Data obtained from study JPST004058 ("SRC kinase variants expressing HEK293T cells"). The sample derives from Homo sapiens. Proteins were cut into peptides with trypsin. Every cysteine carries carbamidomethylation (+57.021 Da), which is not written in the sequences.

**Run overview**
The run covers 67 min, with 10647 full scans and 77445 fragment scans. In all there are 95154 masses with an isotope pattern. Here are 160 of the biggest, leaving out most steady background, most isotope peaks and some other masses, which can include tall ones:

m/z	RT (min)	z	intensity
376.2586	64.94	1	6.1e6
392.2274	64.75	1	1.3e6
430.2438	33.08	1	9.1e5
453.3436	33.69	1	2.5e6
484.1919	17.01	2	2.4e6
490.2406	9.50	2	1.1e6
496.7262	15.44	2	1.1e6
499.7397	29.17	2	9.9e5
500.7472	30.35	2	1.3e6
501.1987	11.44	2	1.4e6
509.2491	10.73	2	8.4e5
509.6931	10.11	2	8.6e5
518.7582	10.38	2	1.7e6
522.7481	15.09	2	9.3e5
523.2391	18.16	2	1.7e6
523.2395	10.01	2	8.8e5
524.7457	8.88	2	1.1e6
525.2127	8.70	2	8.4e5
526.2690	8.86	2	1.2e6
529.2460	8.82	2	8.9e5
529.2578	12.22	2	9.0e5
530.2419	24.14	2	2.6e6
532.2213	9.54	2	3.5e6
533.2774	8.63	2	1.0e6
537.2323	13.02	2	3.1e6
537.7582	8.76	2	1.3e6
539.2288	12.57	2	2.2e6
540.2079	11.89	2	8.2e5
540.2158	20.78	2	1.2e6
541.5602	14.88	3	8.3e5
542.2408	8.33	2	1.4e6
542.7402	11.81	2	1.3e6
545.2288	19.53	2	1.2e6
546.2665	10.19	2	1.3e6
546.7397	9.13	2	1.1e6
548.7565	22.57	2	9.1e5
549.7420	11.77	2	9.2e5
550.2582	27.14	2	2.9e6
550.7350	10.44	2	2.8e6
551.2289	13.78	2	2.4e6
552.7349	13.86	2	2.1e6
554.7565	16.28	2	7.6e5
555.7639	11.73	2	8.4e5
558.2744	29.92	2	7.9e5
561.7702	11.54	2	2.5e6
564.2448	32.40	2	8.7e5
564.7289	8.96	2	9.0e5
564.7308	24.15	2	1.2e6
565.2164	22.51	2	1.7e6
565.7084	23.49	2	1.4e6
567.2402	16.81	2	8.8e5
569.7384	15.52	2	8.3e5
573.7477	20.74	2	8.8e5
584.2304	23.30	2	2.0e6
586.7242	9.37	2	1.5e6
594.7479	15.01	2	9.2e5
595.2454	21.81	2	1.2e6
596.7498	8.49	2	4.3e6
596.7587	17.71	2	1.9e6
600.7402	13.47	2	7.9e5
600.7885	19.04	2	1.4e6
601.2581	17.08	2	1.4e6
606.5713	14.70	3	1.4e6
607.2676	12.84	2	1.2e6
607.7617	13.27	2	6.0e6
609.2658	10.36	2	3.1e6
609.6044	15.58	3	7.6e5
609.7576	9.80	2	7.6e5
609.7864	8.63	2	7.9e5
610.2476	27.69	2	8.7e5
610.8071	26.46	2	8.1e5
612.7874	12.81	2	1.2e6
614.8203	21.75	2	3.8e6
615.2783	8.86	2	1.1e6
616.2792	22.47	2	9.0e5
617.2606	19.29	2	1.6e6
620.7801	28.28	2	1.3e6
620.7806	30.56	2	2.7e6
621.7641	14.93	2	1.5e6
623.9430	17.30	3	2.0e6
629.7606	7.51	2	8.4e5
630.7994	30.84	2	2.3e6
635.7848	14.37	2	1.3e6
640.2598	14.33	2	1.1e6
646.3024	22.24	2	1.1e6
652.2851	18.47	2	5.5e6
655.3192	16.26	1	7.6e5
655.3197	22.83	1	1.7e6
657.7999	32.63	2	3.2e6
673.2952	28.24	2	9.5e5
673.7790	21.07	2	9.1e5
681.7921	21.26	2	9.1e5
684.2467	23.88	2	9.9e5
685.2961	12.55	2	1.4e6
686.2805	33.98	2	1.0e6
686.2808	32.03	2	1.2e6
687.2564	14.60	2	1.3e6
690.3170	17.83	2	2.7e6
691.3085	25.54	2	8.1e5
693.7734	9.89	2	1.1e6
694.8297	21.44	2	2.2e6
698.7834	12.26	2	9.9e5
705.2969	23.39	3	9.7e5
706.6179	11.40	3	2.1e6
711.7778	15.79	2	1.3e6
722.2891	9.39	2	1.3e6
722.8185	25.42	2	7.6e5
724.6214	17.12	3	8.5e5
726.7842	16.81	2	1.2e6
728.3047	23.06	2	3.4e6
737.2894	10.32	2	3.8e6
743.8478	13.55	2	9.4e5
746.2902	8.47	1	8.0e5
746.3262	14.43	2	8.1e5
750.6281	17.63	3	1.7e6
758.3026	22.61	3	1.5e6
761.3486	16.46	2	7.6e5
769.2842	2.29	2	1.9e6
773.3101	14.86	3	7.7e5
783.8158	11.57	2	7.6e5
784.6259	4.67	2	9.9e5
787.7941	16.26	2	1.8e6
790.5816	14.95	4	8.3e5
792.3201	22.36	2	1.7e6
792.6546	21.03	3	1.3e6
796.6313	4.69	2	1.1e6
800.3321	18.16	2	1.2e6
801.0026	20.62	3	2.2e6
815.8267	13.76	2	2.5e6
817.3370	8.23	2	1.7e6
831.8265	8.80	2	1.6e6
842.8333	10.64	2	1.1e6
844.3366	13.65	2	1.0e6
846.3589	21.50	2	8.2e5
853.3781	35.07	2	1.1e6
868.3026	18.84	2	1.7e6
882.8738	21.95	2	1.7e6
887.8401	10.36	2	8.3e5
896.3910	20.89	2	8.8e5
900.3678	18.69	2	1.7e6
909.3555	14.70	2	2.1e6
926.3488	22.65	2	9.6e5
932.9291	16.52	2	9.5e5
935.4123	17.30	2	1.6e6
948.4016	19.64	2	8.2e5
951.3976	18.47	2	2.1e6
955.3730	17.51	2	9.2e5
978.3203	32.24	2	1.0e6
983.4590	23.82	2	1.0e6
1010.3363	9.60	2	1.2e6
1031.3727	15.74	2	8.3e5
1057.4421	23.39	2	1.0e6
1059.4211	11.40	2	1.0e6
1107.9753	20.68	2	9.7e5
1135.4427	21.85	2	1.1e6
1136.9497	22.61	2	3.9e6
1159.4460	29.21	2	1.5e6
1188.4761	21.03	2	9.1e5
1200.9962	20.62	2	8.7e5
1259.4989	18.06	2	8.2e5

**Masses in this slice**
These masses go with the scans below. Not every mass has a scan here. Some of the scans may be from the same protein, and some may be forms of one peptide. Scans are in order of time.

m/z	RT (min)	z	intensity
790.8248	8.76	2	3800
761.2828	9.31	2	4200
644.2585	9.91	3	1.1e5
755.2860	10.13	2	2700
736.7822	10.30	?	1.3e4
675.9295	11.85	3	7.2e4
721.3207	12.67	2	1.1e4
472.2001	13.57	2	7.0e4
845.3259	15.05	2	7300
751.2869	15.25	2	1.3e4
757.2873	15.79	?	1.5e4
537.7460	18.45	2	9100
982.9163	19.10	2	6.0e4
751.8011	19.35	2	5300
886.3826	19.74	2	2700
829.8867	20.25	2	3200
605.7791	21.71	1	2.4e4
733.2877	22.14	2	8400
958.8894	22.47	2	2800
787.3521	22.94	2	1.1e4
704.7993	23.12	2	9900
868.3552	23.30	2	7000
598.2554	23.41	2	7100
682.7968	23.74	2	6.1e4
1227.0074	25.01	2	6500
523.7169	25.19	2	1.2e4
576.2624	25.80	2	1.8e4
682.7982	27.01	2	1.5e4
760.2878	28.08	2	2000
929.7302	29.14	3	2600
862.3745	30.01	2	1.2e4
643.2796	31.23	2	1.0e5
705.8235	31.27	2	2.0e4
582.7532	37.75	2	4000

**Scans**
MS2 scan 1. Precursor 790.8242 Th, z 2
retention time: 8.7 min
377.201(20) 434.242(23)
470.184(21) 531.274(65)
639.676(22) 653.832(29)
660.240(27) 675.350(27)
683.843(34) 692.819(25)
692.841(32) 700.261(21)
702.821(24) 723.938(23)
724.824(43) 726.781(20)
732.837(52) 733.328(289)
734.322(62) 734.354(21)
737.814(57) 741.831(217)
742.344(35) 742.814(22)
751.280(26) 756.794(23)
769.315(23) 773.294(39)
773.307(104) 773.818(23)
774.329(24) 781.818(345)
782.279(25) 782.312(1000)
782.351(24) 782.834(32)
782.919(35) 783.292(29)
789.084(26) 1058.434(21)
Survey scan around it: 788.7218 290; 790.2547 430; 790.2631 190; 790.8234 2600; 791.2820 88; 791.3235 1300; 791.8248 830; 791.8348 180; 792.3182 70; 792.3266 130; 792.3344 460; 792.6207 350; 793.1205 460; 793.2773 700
Ion assignments: y3+ (377.201), y5+ (531.274), y13++ (726.781), parent-H3PO4++ (741.831), parent-H2O++ (781.818), parent-NH3++ (782.312), y10+ (1058.434)
Plausible peptides: {"QRS[Phospho]ATTTGS[Phospho]PGTEK": "tentative, 60%", "QRSAT[Phospho]TTGS[Phospho]PGTEK": "speculative, 5%", "something else": "speculative, 35%"}
Source protein: Ral GTPase-activating protein subunit alpha-1 (RALGAPA1, Q6GYQ0), if the peptide is right

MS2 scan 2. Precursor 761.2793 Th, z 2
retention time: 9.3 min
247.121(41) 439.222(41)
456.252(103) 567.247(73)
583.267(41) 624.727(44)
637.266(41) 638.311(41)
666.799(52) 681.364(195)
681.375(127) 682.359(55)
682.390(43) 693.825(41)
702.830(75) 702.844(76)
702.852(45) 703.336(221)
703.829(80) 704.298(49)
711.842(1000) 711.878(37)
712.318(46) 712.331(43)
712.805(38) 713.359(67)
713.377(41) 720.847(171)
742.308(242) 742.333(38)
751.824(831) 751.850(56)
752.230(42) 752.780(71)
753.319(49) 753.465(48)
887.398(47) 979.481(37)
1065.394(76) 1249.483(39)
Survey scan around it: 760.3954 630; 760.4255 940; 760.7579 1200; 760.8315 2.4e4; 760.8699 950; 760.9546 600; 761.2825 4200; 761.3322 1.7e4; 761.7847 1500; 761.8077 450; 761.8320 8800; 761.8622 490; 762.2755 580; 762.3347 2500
Ion assignments: b6+ (752.230), parent-NH3++ (752.780)
Plausible peptides: {"TAT[Phospho]HTCDYAGCGK": "speculative, 20%", "TATHT[Phospho]CDYAGCGK": "speculative, 20%", "TATHTCDY[Phospho]AGCGK": "speculative, 15%", "T[Phospho]ATHTCDYAGCGK": "speculative, 10%", "something else": "speculative, 35%"}
Source protein: Krueppel-like factor 4 (KLF4, O43474), if the peptide is right

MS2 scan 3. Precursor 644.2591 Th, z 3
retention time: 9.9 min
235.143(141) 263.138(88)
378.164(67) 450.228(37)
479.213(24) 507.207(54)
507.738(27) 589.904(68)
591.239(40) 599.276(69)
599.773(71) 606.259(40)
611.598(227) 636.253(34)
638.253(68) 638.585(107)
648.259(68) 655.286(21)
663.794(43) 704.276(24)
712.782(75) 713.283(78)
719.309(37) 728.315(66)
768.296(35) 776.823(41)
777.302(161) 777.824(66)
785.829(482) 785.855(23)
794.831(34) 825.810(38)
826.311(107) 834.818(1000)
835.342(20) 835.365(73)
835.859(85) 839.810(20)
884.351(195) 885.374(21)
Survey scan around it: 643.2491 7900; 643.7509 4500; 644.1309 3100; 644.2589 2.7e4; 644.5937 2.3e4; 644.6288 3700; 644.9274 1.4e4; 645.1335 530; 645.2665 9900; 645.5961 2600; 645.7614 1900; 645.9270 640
Ion assignments: a2+ (235.143), b2+ (263.138), b3+ (378.164), b4+ (479.213), b7++ (507.207), y12+++ (589.904), parent-H3PO4+++ (611.598), y8-H2O++ (636.253), parent-H2O+++ (638.253), parent-NH3+++ (638.585), y10-H2O++ (768.296), y10++ (777.302), y11-H2O++ (825.810), y11-NH3++ (826.311), y11++ (834.818), y12++ (884.351)
Plausible peptides: {"YVDTYKY[Phospho]LEEEY[Phospho]R": "tentative, 40%", "YVDT[Phospho]YKY[Phospho]LEEEYR": "speculative, 15%", "YVDTY[Phospho]KY[Phospho]LEEEYR": "speculative, 10%", "YVDTY[Phospho]KYLEEEY[Phospho]R": "speculative, 10%", "something else": "speculative, 25%"}
Source protein: Lysosomal-trafficking regulator (LYST, Q99698), if the peptide is right

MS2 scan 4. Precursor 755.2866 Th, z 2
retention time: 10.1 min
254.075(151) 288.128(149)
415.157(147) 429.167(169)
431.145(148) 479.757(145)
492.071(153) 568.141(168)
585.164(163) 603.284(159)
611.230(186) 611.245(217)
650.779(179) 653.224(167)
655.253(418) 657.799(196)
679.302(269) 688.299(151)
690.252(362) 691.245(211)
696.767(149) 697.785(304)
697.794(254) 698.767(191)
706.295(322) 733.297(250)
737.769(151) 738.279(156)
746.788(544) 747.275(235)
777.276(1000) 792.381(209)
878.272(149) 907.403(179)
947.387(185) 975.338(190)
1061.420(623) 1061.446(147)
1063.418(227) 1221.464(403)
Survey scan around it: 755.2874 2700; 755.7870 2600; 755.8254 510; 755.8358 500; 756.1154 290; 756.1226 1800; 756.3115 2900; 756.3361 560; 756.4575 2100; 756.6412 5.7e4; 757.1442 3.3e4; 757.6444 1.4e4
Ion assignments: y12++ (611.230), y7-H3PO4+ (679.302), y6+ (690.252), parent-H3PO4++ (706.295), b8+ (733.297), y7+ (777.276), y8-H3PO4+ (792.381), y9+ (947.387), y11+ (1061.420), b12-H2O+ (1063.418), y12+ (1221.464)
Plausible peptides: {"NSSCGGGISSSSSS[Phospho]R": "speculative, 25%", "NSSCGGGISSSSS[Phospho]SR": "speculative, 25%", "NSSCGGGISSSS[Phospho]SSR": "speculative, 25%", "NSSCGGGISSS[Phospho]SSSR": "speculative, 10%", "something else": "speculative, 15%"}
Source protein: Oxysterol-binding protein-related protein 11 (OSBPL11, Q9BXB4)

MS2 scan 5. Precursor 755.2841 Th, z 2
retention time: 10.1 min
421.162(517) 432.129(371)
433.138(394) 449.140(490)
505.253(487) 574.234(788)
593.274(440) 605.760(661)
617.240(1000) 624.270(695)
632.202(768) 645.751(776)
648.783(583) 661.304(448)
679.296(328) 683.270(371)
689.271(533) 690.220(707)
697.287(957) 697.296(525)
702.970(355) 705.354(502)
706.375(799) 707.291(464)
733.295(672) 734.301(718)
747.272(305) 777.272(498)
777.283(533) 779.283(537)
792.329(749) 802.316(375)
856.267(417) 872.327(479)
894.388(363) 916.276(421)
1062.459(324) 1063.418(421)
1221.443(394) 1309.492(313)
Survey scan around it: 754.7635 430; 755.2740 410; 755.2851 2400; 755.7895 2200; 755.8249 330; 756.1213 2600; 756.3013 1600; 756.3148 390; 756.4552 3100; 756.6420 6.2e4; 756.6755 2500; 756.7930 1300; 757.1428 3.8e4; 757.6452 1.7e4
Ion assignments: b4+ (449.140), y13-H3PO4++ (605.760), y13-H2O++ (645.751), y7-H3PO4+ (679.296), y14-H2O++ (689.271), b8+ (733.295), y7+ (777.283), b9-H2O+ (802.316), b12-H3PO4+ (1063.418), y12+ (1221.443)
Plausible peptides: {"NSSCGGGISSS[Phospho]SSSR": "speculative, 25%", "NSSCGGGISS[Phospho]SSSSR": "speculative, 20%", "NSSCGGGISSSS[Phospho]SSR": "speculative, 15%", "NSSCGGGISSSSSS[Phospho]R": "speculative, 15%", "something else": "speculative, 25%"}
Source protein: Oxysterol-binding protein-related protein 11 (OSBPL11, Q9BXB4), if the peptide is right

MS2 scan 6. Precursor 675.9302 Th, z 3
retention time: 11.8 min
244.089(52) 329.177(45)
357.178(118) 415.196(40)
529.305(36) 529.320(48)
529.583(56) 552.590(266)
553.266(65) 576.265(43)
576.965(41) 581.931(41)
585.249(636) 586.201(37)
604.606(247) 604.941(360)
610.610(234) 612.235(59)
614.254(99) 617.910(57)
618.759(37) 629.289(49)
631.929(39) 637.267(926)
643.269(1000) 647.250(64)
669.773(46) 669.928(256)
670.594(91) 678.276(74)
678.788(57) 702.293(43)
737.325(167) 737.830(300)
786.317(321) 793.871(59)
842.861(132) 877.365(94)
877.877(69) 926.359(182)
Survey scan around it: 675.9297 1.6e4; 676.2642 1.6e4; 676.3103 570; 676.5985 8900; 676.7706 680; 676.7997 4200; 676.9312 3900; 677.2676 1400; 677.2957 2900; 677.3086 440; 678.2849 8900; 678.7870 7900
Ion assignments: b3-H3PO4+ (244.089), b4-H3PO4+ (357.178), y4+ (529.305), y11-H3PO4++ (629.289), parent-H3PO4+++ (643.269), y11-NH3++ (669.773), parent-H2O+++ (669.928), y11++ (678.276), b7-H3PO4+ (702.293), y13-H3PO4++ (737.325), y13++ (786.317), y14-H3PO4++ (793.871), y14++ (842.861), y15-H3PO4++ (877.365), y7+ (926.359)
Plausible peptides: {"SSS[Phospho]ISEEKGDS[Phospho]DDEKPR": "fair, 70%", "S[Phospho]SSISEEKGDS[Phospho]DDEKPR": "speculative, 10%", "SS[Phospho]SISEEKGDS[Phospho]DDEKPR": "speculative, 5%"}
Source protein: Apoptotic chromatin condensation inducer in the nucleus (ACIN1, Q9UKV3)

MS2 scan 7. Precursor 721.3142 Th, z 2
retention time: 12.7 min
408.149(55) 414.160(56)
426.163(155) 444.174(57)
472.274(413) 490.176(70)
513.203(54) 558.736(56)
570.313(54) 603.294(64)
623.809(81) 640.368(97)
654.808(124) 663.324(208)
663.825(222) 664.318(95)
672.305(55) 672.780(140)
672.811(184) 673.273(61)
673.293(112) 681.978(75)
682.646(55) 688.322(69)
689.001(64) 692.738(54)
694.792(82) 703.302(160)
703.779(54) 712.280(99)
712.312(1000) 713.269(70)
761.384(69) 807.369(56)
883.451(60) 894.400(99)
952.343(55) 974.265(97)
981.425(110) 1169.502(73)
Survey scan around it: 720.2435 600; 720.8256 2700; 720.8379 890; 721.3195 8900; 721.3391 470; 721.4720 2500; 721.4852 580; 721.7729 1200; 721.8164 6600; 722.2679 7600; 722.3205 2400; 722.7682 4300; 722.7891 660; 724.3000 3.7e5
Ion assignments: b5-NH3+ (444.174), y4+ (472.274), y6+ (640.368), parent-H2O++ (712.312), y7+ (807.369), y9-H3PO4+ (883.451), y8+ (894.400), b10-H2O+ (952.343), y9+ (981.425), y11+ (1169.502)
Plausible peptides: {"QGSSTSSS[Phospho]PAPVEK": "good, 85%", "something else": "speculative, 15%"}
Source protein: Protein MON2 homolog (MON2, Q7Z3U7)

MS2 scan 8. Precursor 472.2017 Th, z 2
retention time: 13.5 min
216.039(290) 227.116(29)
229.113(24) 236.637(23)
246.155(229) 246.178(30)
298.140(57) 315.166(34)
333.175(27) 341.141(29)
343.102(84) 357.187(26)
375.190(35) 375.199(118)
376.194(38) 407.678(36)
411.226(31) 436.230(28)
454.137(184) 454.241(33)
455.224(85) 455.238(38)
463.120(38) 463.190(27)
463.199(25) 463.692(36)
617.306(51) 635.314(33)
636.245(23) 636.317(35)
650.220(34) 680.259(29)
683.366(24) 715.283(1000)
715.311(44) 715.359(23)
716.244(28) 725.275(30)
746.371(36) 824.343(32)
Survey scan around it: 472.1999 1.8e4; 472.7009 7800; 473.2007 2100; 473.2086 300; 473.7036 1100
Ion assignments: y2+ (246.155), int(PEA) (298.140), y3-H2O+ (357.187), y3+ (375.199), y6++ (407.678), b3-H2O+ (454.137), y4-H2O+ (454.241), y4-NH3+ (455.224), parent-H2O++ (463.199), parent-NH3++ (463.692), y5+ (715.283)
Plausible peptides: {"EVY[Phospho]PEAR": "firm, 98%"}
Source protein: Histone deacetylase complex subunit SAP18 (SAP18, O00422)

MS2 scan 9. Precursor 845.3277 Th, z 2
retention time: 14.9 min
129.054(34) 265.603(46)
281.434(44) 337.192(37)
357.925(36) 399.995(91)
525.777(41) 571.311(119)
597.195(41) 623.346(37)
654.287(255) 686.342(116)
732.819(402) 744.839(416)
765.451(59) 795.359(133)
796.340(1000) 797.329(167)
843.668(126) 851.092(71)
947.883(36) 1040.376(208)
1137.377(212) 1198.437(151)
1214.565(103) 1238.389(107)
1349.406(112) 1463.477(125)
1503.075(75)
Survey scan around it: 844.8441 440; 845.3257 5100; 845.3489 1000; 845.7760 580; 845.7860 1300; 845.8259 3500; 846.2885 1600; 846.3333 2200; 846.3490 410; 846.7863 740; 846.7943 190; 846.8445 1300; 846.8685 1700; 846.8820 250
Ion assignments: b5+ (571.311), b6+ (686.342), parent-H3PO4++ (796.340), y11+ (1349.406)
Plausible peptides: {"VKLDDDSDDDEES[Phospho]K": "tentative, 40%", "VKLDDDS[Phospho]DDDEESK": "speculative, 15%", "something else": "tentative, 45%"}
Source protein: Splicing factor, suppressor of white-apricot homolog (SFSWAP, Q12872), if the peptide is right

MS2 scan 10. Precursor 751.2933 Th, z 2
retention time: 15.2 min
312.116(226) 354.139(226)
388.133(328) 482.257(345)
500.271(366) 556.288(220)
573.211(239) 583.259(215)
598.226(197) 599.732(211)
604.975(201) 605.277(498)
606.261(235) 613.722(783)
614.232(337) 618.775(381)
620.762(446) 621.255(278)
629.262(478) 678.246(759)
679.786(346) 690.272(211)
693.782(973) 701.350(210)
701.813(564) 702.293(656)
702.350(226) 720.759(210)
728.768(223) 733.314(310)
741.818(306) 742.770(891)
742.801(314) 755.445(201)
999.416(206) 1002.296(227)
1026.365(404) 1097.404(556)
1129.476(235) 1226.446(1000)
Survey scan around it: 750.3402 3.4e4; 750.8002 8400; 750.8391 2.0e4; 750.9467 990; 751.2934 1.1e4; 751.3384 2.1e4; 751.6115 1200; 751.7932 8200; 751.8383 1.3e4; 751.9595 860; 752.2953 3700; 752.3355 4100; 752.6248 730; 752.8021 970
Ion assignments: -
Plausible peptides: no peptide assigned

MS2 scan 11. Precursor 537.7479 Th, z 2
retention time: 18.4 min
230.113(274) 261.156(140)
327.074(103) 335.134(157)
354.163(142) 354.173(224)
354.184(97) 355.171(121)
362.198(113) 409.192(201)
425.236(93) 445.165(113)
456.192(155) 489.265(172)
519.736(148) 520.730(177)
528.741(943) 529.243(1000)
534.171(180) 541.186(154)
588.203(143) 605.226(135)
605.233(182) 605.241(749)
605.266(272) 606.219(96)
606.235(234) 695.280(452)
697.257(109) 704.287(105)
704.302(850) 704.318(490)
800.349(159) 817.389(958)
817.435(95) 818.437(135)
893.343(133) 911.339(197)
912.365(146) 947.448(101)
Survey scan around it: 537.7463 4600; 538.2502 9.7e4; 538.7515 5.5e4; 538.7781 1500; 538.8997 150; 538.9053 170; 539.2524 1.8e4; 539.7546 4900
Ion assignments: a2+ (230.113), y2+ (261.156), b3-NH3+ (354.163), y3+ (362.198), y6++ (409.192), int(LVY[Phospho]) (456.192), parent-H2O++ (528.741), parent-NH3++ (529.243), y4-NH3+ (588.203), y4+ (605.233), b5-H2O+ (695.280), y5+ (704.302), y6-NH3+ (800.349), y6+ (817.389), b7-NH3+ (911.339)
Plausible peptides: {"QELVY[Phospho]TNK": "firm, 99%"}
Source protein: Optineurin (OPTN, Q96CV9)

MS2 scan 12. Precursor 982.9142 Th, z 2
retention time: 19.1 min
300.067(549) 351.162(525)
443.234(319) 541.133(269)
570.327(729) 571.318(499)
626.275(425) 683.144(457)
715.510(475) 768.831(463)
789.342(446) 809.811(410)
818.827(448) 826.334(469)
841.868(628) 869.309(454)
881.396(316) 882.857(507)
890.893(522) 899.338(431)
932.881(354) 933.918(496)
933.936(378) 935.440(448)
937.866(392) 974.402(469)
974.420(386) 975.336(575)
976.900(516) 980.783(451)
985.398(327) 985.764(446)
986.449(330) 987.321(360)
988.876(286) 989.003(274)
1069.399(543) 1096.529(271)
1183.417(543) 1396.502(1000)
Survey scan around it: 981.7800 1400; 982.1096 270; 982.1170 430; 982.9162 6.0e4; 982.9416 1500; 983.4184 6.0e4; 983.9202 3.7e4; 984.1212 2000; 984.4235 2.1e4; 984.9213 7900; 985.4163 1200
Ion assignments: b5+ (570.327), y4+ (626.275), y12++ (826.334), y5+ (869.309), parent-H3PO4++ (933.918), parent-NH3++ (974.402), b10+ (1096.529), y8+ (1183.417)
Plausible peptides: {"ALEQKPDDAQY[Phospho]YCQR": "fair, 75%", "ALEQKPDDAQYY[Phospho]CQR": "speculative, 15%"}
Source protein: Protein SGT1 homolog (SUGT1, Q9Y2Z0)

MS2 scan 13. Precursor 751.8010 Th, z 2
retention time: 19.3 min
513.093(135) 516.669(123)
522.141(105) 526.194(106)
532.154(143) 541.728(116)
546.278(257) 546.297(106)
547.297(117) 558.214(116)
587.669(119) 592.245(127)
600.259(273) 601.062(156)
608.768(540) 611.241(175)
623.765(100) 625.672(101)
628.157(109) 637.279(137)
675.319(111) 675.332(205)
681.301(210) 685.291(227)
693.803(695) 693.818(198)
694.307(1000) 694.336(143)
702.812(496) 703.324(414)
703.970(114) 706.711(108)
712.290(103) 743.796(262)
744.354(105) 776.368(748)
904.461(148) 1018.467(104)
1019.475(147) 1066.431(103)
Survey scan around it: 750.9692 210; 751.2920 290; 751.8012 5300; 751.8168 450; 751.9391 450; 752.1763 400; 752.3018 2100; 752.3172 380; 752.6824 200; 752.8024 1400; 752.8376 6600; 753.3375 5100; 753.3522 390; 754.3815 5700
Ion assignments: y4+ (546.278), y10-H3PO4++ (608.768), y5+ (675.319), parent-H3PO4++ (702.812), y6+ (776.368), y8+ (1018.467)
Plausible peptides: {"STS[Phospho]ENQTEWNAR": "fair, 70%", "S[Phospho]TSENQTEWNAR": "speculative, 15%", "something else": "speculative, 15%"}
Source protein: Centrosomal P4.1-associated protein (CPAP, Q9HC77)

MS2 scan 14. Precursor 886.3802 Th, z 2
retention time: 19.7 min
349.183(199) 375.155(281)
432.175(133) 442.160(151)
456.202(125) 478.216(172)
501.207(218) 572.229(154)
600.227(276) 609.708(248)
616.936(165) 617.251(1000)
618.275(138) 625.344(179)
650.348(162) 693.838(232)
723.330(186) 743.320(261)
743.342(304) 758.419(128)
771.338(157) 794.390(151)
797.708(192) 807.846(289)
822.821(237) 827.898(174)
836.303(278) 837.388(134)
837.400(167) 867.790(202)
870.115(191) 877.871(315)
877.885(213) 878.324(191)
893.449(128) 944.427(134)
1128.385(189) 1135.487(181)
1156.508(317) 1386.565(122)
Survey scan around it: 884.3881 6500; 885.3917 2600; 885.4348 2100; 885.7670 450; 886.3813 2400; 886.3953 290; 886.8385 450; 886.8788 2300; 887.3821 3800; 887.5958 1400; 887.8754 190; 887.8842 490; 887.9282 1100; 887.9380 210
Ion assignments: y3+ (349.183), b4+ (375.155), b6-NH3+ (600.227), b6+ (617.251), y6+ (650.348), y14-H3PO4++ (693.838), y8+ (794.390), parent-H3PO4++ (837.388), parent-NH3++ (877.871)
Plausible peptides: {"ASESNQPS[Phospho]PGSTLSSSR": "fair, 80%", "ASESNQPSPGS[Phospho]TLSSSR": "speculative, 5%", "something else": "speculative, 15%"}
Source protein: Nuclear receptor subfamily 6 group A member 1 (NR6A1, Q15406)

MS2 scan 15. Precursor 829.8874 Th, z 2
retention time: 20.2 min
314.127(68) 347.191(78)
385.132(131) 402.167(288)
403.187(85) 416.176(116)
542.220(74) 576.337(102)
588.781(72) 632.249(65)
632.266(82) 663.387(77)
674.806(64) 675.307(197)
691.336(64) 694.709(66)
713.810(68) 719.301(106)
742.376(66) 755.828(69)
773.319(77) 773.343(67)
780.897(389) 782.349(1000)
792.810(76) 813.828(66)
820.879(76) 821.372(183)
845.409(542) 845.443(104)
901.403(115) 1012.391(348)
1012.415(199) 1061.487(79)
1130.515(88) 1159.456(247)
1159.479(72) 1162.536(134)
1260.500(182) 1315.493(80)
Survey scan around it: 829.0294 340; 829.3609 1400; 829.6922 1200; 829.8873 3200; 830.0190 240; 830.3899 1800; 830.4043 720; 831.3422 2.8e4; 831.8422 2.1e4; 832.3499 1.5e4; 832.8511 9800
Ion assignments: int(TANE) (416.176), y5+ (576.337), y13-H2O++ (713.810), y14++ (773.343), parent-H3PO4++ (780.897), parent-H2O++ (820.879), parent-NH3++ (821.372), y8+ (901.403), y9-NH3+ (1012.415), y10+ (1130.515)
Plausible peptides: {"LTANETQS[Phospho]ASSTLQK": "tentative, 45%", "LTANETQSAS[Phospho]STLQK": "tentative, 40%", "something else": "speculative, 15%"}
Source protein: a variant or close relative of Mitogen-activated protein kinase kinase kinase kinase 4 (MAP4K4, O95819)

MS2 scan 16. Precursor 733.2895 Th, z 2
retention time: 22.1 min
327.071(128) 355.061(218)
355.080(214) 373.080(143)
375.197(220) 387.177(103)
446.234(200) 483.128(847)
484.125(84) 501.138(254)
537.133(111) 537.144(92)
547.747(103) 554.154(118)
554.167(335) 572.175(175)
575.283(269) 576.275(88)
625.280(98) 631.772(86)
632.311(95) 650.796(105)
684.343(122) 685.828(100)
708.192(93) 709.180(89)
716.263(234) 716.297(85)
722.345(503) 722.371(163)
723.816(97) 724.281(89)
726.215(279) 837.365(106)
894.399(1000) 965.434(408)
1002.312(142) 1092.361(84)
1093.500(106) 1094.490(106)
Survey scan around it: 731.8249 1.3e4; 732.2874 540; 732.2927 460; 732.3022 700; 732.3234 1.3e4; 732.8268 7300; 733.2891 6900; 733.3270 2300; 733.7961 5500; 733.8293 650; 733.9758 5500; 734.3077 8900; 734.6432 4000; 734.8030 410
Ion assignments: b2+ (373.080), y3+ (375.197), y4+ (446.234), b3-H2O+ (483.128), b3+ (501.138), b4-H2O+ (554.167), b4+ (572.175), y5+ (575.283), y6+ (722.345), parent-H2O++ (724.281), b6-H2O+ (726.215), y7+ (837.365), y8+ (894.399), y9+ (965.434), b8-H2O+ (1002.312), y10+ (1093.500)
Plausible peptides: {"EY[Phospho]QAGDFEAAER": "firm, 99%"}
Source protein: UDP-N-acetylglucosamine--peptide N-acetylglucosaminyltransferase 110 kDa subunit (OGT, O15294)

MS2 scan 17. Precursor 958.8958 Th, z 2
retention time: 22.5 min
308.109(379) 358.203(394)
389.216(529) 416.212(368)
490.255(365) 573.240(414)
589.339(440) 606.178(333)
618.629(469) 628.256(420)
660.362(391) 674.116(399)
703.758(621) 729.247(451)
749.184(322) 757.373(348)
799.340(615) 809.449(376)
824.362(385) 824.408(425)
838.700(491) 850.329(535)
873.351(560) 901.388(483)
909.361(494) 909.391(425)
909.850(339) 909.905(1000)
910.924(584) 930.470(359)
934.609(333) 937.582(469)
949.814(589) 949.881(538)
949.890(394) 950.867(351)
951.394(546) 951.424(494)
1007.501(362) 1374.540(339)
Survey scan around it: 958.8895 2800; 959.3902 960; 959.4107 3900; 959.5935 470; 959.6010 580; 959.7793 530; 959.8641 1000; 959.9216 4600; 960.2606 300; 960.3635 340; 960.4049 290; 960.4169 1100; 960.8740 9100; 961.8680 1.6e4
Ion assignments: y3+ (389.216), b4+ (416.212), y4+ (490.255), y5+ (589.339), y6+ (660.362), parent-H3PO4++ (909.905), parent-H2O++ (949.890)
Plausible peptides: {"TAKDS[Phospho]DDDDDVAVTVDR": "good, 90%"}
Source protein: Syntaxin-1A (STX1A, Q16623)

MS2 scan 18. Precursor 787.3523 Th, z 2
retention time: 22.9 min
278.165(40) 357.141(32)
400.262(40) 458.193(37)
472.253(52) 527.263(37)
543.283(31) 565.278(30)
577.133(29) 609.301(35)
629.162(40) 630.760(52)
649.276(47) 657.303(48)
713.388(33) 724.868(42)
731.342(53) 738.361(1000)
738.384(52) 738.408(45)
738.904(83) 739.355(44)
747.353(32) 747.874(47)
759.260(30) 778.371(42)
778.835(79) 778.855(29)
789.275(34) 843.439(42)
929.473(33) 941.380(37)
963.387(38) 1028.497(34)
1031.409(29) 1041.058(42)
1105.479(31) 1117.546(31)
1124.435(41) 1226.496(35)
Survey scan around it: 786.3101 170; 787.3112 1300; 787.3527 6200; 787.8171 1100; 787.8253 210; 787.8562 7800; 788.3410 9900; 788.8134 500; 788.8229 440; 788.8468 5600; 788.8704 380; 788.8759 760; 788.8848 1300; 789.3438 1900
Ion assignments: b4+ (472.253), b5+ (543.283), b7+ (713.388), parent-H3PO4++ (738.361), parent-NH3++ (778.835), b9+ (929.473), y9+ (1031.409)
Plausible peptides: {"LRSDAGLESDT[Phospho]AMK": "fair, 70%", "LRSDAGLES[Phospho]DTAMK": "speculative, 20%"}
Source protein: Nucleolar RNA helicase 2 (DDX21, Q9NR30)

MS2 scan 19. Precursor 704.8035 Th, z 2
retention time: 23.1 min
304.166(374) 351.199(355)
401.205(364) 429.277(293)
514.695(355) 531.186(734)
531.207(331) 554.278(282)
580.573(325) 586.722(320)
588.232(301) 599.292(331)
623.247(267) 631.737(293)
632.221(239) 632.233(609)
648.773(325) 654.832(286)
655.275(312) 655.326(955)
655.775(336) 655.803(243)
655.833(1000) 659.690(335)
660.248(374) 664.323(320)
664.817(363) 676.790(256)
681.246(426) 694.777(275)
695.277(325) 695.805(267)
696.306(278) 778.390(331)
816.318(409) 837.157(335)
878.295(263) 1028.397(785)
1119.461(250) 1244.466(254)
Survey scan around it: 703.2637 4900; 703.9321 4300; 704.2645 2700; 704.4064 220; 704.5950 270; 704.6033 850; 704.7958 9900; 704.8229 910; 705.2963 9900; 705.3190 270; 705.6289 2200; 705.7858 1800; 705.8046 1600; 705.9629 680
Ion assignments: b8++ (514.695), b9++ (588.232), b10-NH3++ (623.247), b10++ (631.737), b4+ (632.221), parent-H3PO4++ (655.803), parent-H2O++ (695.805), parent-H2O++ isotope (696.306), b6+ (816.318), b8+ (1028.397), b10-H2O+ (1244.466)
Plausible peptides: {"TY[Phospho]MRPSPDFSK": "firm, 98%"}
Source protein: Tyrosyl-DNA phosphodiesterase 1 (TDP1, Q9NUW8)

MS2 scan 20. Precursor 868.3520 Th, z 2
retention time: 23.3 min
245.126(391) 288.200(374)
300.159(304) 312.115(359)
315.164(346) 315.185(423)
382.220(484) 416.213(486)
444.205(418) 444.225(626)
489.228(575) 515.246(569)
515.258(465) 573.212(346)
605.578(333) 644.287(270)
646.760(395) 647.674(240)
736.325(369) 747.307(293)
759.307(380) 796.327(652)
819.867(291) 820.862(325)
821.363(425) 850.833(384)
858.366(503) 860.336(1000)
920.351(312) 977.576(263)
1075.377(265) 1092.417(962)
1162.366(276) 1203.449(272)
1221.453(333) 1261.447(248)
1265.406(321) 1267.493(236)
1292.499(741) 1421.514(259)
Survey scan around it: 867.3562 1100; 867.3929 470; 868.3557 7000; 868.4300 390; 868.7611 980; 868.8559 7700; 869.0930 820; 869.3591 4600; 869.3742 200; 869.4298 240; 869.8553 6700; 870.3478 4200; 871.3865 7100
Ion assignments: y2+ (288.200), b4+ (315.164), a5+ (416.213), b5+ (444.205), b6+ (515.246), b7+ (644.287), y10++ (646.760), b8+ (759.307), y13++ (796.327), y8-NH3+ (1075.377), y8+ (1092.417), b10+ (1162.366), y9-H2O+ (1203.449), y9+ (1221.453), y10+ (1292.499), y11+ (1421.514)
Plausible peptides: {"GSVAEAEDCY[Phospho]NTALR": "firm, 99%"}
Source protein: UDP-N-acetylglucosamine--peptide N-acetylglucosaminyltransferase 110 kDa subunit (OGT, O15294)

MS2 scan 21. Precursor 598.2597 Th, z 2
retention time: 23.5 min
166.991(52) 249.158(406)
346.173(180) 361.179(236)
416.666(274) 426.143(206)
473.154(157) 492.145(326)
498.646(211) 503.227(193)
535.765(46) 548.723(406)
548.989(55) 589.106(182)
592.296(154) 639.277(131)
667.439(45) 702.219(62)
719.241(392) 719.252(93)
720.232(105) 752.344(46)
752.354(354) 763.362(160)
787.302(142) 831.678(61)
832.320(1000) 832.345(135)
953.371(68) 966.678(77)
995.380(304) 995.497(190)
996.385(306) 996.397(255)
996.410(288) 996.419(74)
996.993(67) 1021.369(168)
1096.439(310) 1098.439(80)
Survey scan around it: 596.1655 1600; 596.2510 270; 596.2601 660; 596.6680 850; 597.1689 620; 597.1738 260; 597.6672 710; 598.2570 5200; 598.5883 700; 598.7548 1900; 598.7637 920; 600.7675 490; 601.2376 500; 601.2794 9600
Ion assignments: b3-H2O+ (346.173), y3+ (361.179), y6++ (416.666), y8++ (548.723), b5+ (592.296), y5-NH3+ (702.219), y5+ (719.241), y6+ (832.320), y7+ (995.380), y7+ isotope (996.385), y8+ (1096.439)
Plausible peptides: {"VTYIDY[Phospho]EGR": "good, 95%"}
Source protein: Cleavage and polyadenylation specificity factor subunit 2 (CPSF2, Q9P2I0)

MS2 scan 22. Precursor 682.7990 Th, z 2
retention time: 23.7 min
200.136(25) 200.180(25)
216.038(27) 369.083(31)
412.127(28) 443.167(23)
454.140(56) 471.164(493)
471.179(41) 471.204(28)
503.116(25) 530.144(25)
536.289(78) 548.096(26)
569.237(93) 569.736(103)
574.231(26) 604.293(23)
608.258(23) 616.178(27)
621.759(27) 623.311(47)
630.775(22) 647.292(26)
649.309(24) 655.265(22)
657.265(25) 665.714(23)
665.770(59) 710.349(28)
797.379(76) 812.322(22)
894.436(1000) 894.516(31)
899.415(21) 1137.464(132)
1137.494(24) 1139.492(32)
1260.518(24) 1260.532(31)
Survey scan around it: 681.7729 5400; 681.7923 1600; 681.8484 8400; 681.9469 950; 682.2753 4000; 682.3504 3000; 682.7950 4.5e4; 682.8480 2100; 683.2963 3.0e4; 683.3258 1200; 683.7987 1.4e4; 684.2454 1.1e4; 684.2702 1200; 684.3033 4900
Ion assignments: a2+ (200.136), a3+ (443.167), b3-NH3+ (454.140), b3+ (471.164), y4+ (536.289), y9++ (569.237), y9++ isotope (569.736), y5+ (623.311), y6+ (710.349), y7+ (797.379), y8+ (894.436), y9+ (1137.464)
Plausible peptides: {"NLY[Phospho]PSSSPYTR": "firm, 99%"}
Source protein: Protein SGT1 homolog (SUGT1, Q9Y2Z0)

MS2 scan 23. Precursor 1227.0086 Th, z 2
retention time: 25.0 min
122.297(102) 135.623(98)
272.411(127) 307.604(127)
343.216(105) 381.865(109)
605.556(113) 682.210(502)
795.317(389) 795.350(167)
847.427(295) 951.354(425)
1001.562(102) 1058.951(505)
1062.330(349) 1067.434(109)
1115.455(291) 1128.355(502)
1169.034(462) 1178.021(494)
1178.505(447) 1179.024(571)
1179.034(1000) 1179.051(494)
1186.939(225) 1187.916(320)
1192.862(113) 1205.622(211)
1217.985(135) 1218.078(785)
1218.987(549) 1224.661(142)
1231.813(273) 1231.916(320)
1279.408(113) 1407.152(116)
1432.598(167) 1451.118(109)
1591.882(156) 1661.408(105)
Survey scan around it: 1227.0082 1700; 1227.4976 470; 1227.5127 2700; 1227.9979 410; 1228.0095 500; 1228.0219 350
Ion assignments: b5+ (682.210), b6+ (795.317), y9+ (847.427), y11+ (1115.455), parent-H3PO4++ (1178.021), parent-H2O++ (1217.985)
Plausible peptides: {"RQDS[Phospho]DLVQCGVTS[Phospho]PSSAEATGK": "speculative, 35%", "RQDS[Phospho]DLVQCGVT[Phospho]SPSSAEATGK": "speculative, 20%", "something else": "tentative, 45%"}
Source protein: Chromobox protein homolog 8 (CBX8, Q9HC52), if the peptide is right

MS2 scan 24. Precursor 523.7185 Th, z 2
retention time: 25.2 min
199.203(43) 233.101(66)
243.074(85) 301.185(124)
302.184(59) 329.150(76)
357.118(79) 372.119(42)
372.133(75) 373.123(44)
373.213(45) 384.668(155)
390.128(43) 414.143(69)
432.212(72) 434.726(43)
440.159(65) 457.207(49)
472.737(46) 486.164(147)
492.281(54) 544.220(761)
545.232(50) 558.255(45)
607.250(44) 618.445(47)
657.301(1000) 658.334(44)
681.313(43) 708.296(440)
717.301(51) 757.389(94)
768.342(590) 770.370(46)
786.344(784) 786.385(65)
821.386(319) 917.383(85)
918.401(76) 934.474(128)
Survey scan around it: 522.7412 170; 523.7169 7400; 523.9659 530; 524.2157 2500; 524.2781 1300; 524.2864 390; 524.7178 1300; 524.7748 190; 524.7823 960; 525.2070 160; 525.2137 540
Ion assignments: y3+ (301.185), y5++ (329.150), int(LY[Phospho]) (357.118), b3-H2O+ (372.119), y6-H2O++ (384.668), b3+ (390.128), int(LY[Phospho]G) (414.143), int(ELY[Phospho]) (486.164), y4+ (544.220), y5+ (657.301), y6-H2O+ (768.342), y6+ (786.344), y7+ (917.383)
Plausible peptides: {"EMELY[Phospho]GPK": "firm, 99%"}
Source protein: Chromobox protein homolog 8 (CBX8, Q9HC52)

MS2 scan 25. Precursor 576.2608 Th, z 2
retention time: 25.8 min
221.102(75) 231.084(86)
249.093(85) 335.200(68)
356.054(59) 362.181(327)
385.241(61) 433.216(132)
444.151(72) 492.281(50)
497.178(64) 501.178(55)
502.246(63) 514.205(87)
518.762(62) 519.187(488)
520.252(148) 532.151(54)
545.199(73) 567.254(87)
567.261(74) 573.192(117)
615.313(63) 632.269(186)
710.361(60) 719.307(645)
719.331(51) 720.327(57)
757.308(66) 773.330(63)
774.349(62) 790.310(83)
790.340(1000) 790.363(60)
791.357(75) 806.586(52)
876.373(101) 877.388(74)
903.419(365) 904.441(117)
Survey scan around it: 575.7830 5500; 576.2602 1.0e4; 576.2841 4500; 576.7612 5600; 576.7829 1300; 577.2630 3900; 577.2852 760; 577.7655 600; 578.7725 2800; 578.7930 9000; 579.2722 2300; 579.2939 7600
Ion assignments: a2+ (221.102), b2-H2O+ (231.084), b3+ (362.181), b4+ (433.216), int(SIY[Phospho]) (444.151), y3-H2O+ (501.178), b5-H2O+ (502.246), y3+ (519.187), b5+ (520.252), parent-H2O++ (567.254), b6-H2O+ (615.313), y4+ (632.269), y5+ (719.307), y6+ (790.340), b7+ (876.373), y7+ (903.419)
Plausible peptides: {"[Gln->pyro-Glu]-QHLASIY[Phospho]EK": "firm, 99%"}
Source protein: COP9 signalosome complex subunit 4 (COPS4, Q9BT78)

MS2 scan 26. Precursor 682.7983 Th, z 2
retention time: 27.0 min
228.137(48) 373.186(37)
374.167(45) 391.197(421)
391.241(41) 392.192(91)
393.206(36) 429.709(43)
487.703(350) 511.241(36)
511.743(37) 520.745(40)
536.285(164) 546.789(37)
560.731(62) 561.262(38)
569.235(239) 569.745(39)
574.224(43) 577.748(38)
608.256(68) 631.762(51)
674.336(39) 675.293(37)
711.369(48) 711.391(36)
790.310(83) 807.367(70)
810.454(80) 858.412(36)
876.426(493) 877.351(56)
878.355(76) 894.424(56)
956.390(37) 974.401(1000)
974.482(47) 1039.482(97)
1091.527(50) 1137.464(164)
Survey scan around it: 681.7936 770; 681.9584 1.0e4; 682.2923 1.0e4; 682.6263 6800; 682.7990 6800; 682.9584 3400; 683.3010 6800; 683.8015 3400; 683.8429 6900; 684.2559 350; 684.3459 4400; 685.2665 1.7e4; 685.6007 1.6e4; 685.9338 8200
The same precursor as scan 22, but 3 min later. A modification may sit on another residue here, which would move the fragments between the two sites. Shared peaks include that scan's y4+, y9+ and y9++.
Ion assignments: b2+ (228.137), b3-H2O+ (373.186), b3-NH3+ (374.167), b3+ (391.197), y8++ (487.703), y4+ (536.285), y9++ (569.235), y6+ (790.310), y8-H3PO4+ (876.426), y7+ (877.351), y8-H2O+ (956.390), y8+ (974.401), y9-H3PO4+ (1039.482), y9+ (1137.464)
Plausible peptides: {"NLYPSSS[Phospho]PYTR": "good, 85%", "NLYPSS[Phospho]SPYTR": "speculative, 15%"}
Source protein: Protein SGT1 homolog (SUGT1, Q9Y2Z0)

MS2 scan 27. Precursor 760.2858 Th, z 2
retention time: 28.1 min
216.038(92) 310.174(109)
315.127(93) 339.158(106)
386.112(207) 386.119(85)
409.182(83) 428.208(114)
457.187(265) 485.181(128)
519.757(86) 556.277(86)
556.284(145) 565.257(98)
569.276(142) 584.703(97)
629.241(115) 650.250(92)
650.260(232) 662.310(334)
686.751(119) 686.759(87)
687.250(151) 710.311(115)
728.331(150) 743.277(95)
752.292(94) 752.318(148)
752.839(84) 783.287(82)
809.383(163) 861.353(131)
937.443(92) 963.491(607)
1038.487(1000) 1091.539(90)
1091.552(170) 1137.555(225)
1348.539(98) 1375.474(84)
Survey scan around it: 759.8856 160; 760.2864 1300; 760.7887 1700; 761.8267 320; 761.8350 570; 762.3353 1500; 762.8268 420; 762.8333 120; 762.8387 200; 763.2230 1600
Ion assignments: y2+ (310.174), y8++ (629.241), y4+ (650.260), y9++ (686.751), y9++ isotope (687.250)
Plausible peptides: {"FDHY[Phospho]LNPY[Phospho]YK": "fair, 75%", "FDHY[Phospho]LNPYY[Phospho]K": "speculative, 10%"}
Source protein: Splicing factor, suppressor of white-apricot homolog (SFSWAP, Q12872)

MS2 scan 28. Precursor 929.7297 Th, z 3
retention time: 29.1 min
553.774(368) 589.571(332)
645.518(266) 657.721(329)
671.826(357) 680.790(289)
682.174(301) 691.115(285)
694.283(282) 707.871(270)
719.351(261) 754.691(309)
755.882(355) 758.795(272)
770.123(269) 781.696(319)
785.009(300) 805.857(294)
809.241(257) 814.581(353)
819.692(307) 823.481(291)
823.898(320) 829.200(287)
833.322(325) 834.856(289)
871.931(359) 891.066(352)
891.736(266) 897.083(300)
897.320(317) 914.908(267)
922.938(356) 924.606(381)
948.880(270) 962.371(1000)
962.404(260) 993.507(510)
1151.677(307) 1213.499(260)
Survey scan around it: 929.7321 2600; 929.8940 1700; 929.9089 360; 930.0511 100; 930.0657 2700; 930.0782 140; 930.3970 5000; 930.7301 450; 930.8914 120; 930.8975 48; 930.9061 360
Ion assignments: b6+ (719.351), parent-H3PO4+++ (897.083), b17-NH3++ (962.404)
Plausible peptides: {"LPQQDHTTTTDSEMEEPY[Phospho]LQESK": "speculative, 25%", "LPQQDHTTTTDS[Phospho]EMEEPYLQESK": "speculative, 15%", "LPQQDHTTTTDSEMEEPYLQES[Phospho]K": "speculative, 5%", "something else": "tentative, 55%"}
Source protein: Polyhomeotic-like protein 2 (PHC2, Q8IXK0), if the peptide is right

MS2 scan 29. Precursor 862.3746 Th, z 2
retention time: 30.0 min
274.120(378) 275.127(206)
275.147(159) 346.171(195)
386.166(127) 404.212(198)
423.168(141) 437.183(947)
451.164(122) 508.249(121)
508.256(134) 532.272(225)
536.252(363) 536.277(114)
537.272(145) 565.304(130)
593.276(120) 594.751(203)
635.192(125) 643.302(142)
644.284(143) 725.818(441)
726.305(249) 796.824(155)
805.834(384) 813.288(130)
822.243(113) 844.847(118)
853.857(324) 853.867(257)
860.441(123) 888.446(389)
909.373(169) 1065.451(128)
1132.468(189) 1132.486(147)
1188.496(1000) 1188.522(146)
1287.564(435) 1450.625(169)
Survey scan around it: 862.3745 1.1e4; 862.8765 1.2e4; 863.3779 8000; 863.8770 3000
Ion assignments: b2+ (274.120), int(QEQ) (386.166), y3+ (404.212), int(CYV) (423.168), b3+ (437.183), a4+ (508.256), y4+ (532.272), b4+ (536.252), b5+ (593.276), y9++ (594.751), y5-H2O+ (643.302), y10++ (644.284), y11++ (725.818), y12-H2O++ (796.824), y12++ (805.834), parent-NH3++ (853.857), y7+ (888.446), y9+ (1188.496), y10+ (1287.564), y11+ (1450.625)
Plausible peptides: {"LCYVGY[Phospho]NIEQEQK": "firm, 99%"}
Source protein: Actin-related protein 2 (ACTR2, P61160)

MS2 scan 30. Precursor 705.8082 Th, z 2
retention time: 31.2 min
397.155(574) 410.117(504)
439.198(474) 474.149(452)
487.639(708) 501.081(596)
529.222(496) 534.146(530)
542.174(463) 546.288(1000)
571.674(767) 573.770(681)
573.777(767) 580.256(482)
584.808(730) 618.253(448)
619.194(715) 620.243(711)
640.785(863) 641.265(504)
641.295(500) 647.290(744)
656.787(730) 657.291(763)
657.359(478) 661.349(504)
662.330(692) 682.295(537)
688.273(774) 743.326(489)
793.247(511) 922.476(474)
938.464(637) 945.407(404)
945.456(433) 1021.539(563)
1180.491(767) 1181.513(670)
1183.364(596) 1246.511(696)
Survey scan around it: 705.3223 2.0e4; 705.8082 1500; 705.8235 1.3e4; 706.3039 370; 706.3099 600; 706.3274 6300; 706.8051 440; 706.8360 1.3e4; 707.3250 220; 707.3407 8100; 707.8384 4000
Ion assignments: b3+ (474.149), y5+ (546.288), b4-H2O+ (619.194), y9+ (1180.491)
Plausible peptides: {"MVY[Phospho]YLDPSSQK": "good, 85%", "something else": "speculative, 15%"}
Source protein: N-alpha-acetyltransferase 15, NatA auxiliary subunit (NAA15, Q9BXJ9)

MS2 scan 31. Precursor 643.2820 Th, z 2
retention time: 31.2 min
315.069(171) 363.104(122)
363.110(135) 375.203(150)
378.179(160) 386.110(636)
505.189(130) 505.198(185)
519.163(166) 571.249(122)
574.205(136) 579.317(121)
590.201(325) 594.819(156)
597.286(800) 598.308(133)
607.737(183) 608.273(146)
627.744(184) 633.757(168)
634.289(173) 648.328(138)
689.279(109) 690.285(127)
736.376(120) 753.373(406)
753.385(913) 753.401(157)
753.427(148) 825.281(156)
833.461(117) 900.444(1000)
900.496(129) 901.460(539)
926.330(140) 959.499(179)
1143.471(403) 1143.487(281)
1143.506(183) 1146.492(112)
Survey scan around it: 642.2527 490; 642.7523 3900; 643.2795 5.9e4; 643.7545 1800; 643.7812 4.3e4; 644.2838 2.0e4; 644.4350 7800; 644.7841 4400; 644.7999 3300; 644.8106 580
Ion assignments: b3+ (386.110), int(AY[Phospho]FG) (519.163), b5+ (590.201), y5+ (597.286), y7+ (753.373), y8+ (900.444), y9+ (1143.471)
Plausible peptides: {"AAY[Phospho]FGVYDTAK": "firm, 99%"}
Source protein: ADP/ATP translocase 1 (SLC25A4, P12235) (or a close relative)

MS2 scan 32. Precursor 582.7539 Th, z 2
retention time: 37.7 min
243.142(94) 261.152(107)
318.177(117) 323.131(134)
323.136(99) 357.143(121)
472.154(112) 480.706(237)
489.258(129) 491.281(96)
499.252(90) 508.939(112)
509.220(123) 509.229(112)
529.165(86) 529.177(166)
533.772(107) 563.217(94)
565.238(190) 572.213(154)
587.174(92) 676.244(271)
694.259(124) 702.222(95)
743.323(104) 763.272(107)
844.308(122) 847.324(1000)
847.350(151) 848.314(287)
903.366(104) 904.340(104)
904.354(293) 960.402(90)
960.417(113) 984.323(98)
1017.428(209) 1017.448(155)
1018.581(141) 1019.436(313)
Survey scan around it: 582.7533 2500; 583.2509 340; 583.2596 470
Ion assignments: y2+ (261.152), b3+ (318.177), y7++ (480.706), y4+ (489.258), y8++ (509.220), int(GIY[Phospho]D) (529.165), parent-H3PO4++ (533.772), int(Y[Phospho]DID) (587.174), b5+ (676.244), y6+ (847.324), b7+ (904.354), y7+ (960.402), y8+ (1017.428)
Plausible peptides: {"FGIY[Phospho]DIDNK": "firm, 99%"}
Source protein: Copine-1 (CPNE1, Q99829)

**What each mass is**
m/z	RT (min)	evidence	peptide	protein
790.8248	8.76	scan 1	QRS[Phospho]ATTTGS[Phospho]PGTEK (uncertain)	RALGAPA1, if the peptide is right
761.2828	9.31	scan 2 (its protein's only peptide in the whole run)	TAT[Phospho]HTCDYAGCGK (only a guess)	KLF4, if the peptide is right (rests on one peptide)
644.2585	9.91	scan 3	YVDTYKY[Phospho]LEEEY[Phospho]R (only a guess)	LYST, if the peptide is right
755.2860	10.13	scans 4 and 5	NSSCGGGISSSSSS[Phospho]R (site uncertain)	OSBPL11
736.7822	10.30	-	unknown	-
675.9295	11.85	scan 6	SSS[Phospho]ISEEKGDS[Phospho]DDEKPR (site uncertain)	ACIN1
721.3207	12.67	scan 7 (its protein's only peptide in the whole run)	QGSSTSSS[Phospho]PAPVEK	MON2 (rests on one peptide)
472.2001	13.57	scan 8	EVY[Phospho]PEAR	SAP18
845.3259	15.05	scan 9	VKLDDDSDDDEES[Phospho]K (only a guess)	SFSWAP, if the peptide is right
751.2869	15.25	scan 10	unknown	-
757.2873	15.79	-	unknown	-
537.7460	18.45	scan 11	QELVY[Phospho]TNK	OPTN
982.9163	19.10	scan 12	ALEQKPDDAQY[Phospho]YCQR (site uncertain)	SUGT1
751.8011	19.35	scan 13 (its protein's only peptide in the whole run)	STS[Phospho]ENQTEWNAR (site uncertain)	CPAP (rests on one peptide)
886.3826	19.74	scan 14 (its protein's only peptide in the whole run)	ASESNQPS[Phospho]PGSTLSSSR (site uncertain)	NR6A1 (rests on one peptide)
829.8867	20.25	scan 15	LTANETQS[Phospho]ASSTLQK (site uncertain)	a variant or close relative of MAP4K4
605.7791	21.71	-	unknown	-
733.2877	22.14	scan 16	EY[Phospho]QAGDFEAAER	OGT
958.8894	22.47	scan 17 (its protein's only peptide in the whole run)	TAKDS[Phospho]DDDDDVAVTVDR	STX1A (rests on one peptide)
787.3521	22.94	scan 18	LRSDAGLESDT[Phospho]AMK (site uncertain)	DDX21
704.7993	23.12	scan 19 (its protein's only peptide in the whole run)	TY[Phospho]MRPSPDFSK	TDP1 (rests on one peptide)
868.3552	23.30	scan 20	GSVAEAEDCY[Phospho]NTALR	OGT
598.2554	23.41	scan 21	VTYIDY[Phospho]EGR	CPSF2
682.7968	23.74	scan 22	NLY[Phospho]PSSSPYTR	SUGT1
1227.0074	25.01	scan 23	RQDS[Phospho]DLVQCGVTS[Phospho]PSSAEATGK (only a guess)	CBX8, if the peptide is right
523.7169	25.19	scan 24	EMELY[Phospho]GPK	CBX8
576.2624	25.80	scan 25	[Gln->pyro-Glu]-QHLASIY[Phospho]EK	COPS4
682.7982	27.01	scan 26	NLYPSSS[Phospho]PYTR (site uncertain)	SUGT1
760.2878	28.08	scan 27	FDHY[Phospho]LNPY[Phospho]YK (site uncertain)	SFSWAP
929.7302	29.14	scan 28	LPQQDHTTTTDSEMEEPY[Phospho]LQESK (only a guess)	PHC2, if the peptide is right
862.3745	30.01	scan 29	LCYVGY[Phospho]NIEQEQK	ACTR2
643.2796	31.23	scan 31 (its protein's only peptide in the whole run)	AAY[Phospho]FGVYDTAK	SLC25A4 (or a close relative) (rests on one peptide)
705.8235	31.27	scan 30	MVY[Phospho]YLDPSSQK	NAA15
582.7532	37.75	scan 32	FGIY[Phospho]DIDNK	CPNE1

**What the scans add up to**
- Scans 12, 22 and 26: 2 peptides of Protein SGT1 homolog (SUGT1, Q9Y2Z0). These scans cover residues 37-51 and 275-285 of its 365 residues.
- Scans 16 and 20: 2 peptides of UDP-N-acetylglucosamine--peptide N-acetylglucosaminyltransferase 110 kDa subunit (OGT, O15294). These scans cover residues 31-42 and 307-321 of its 1046 residues.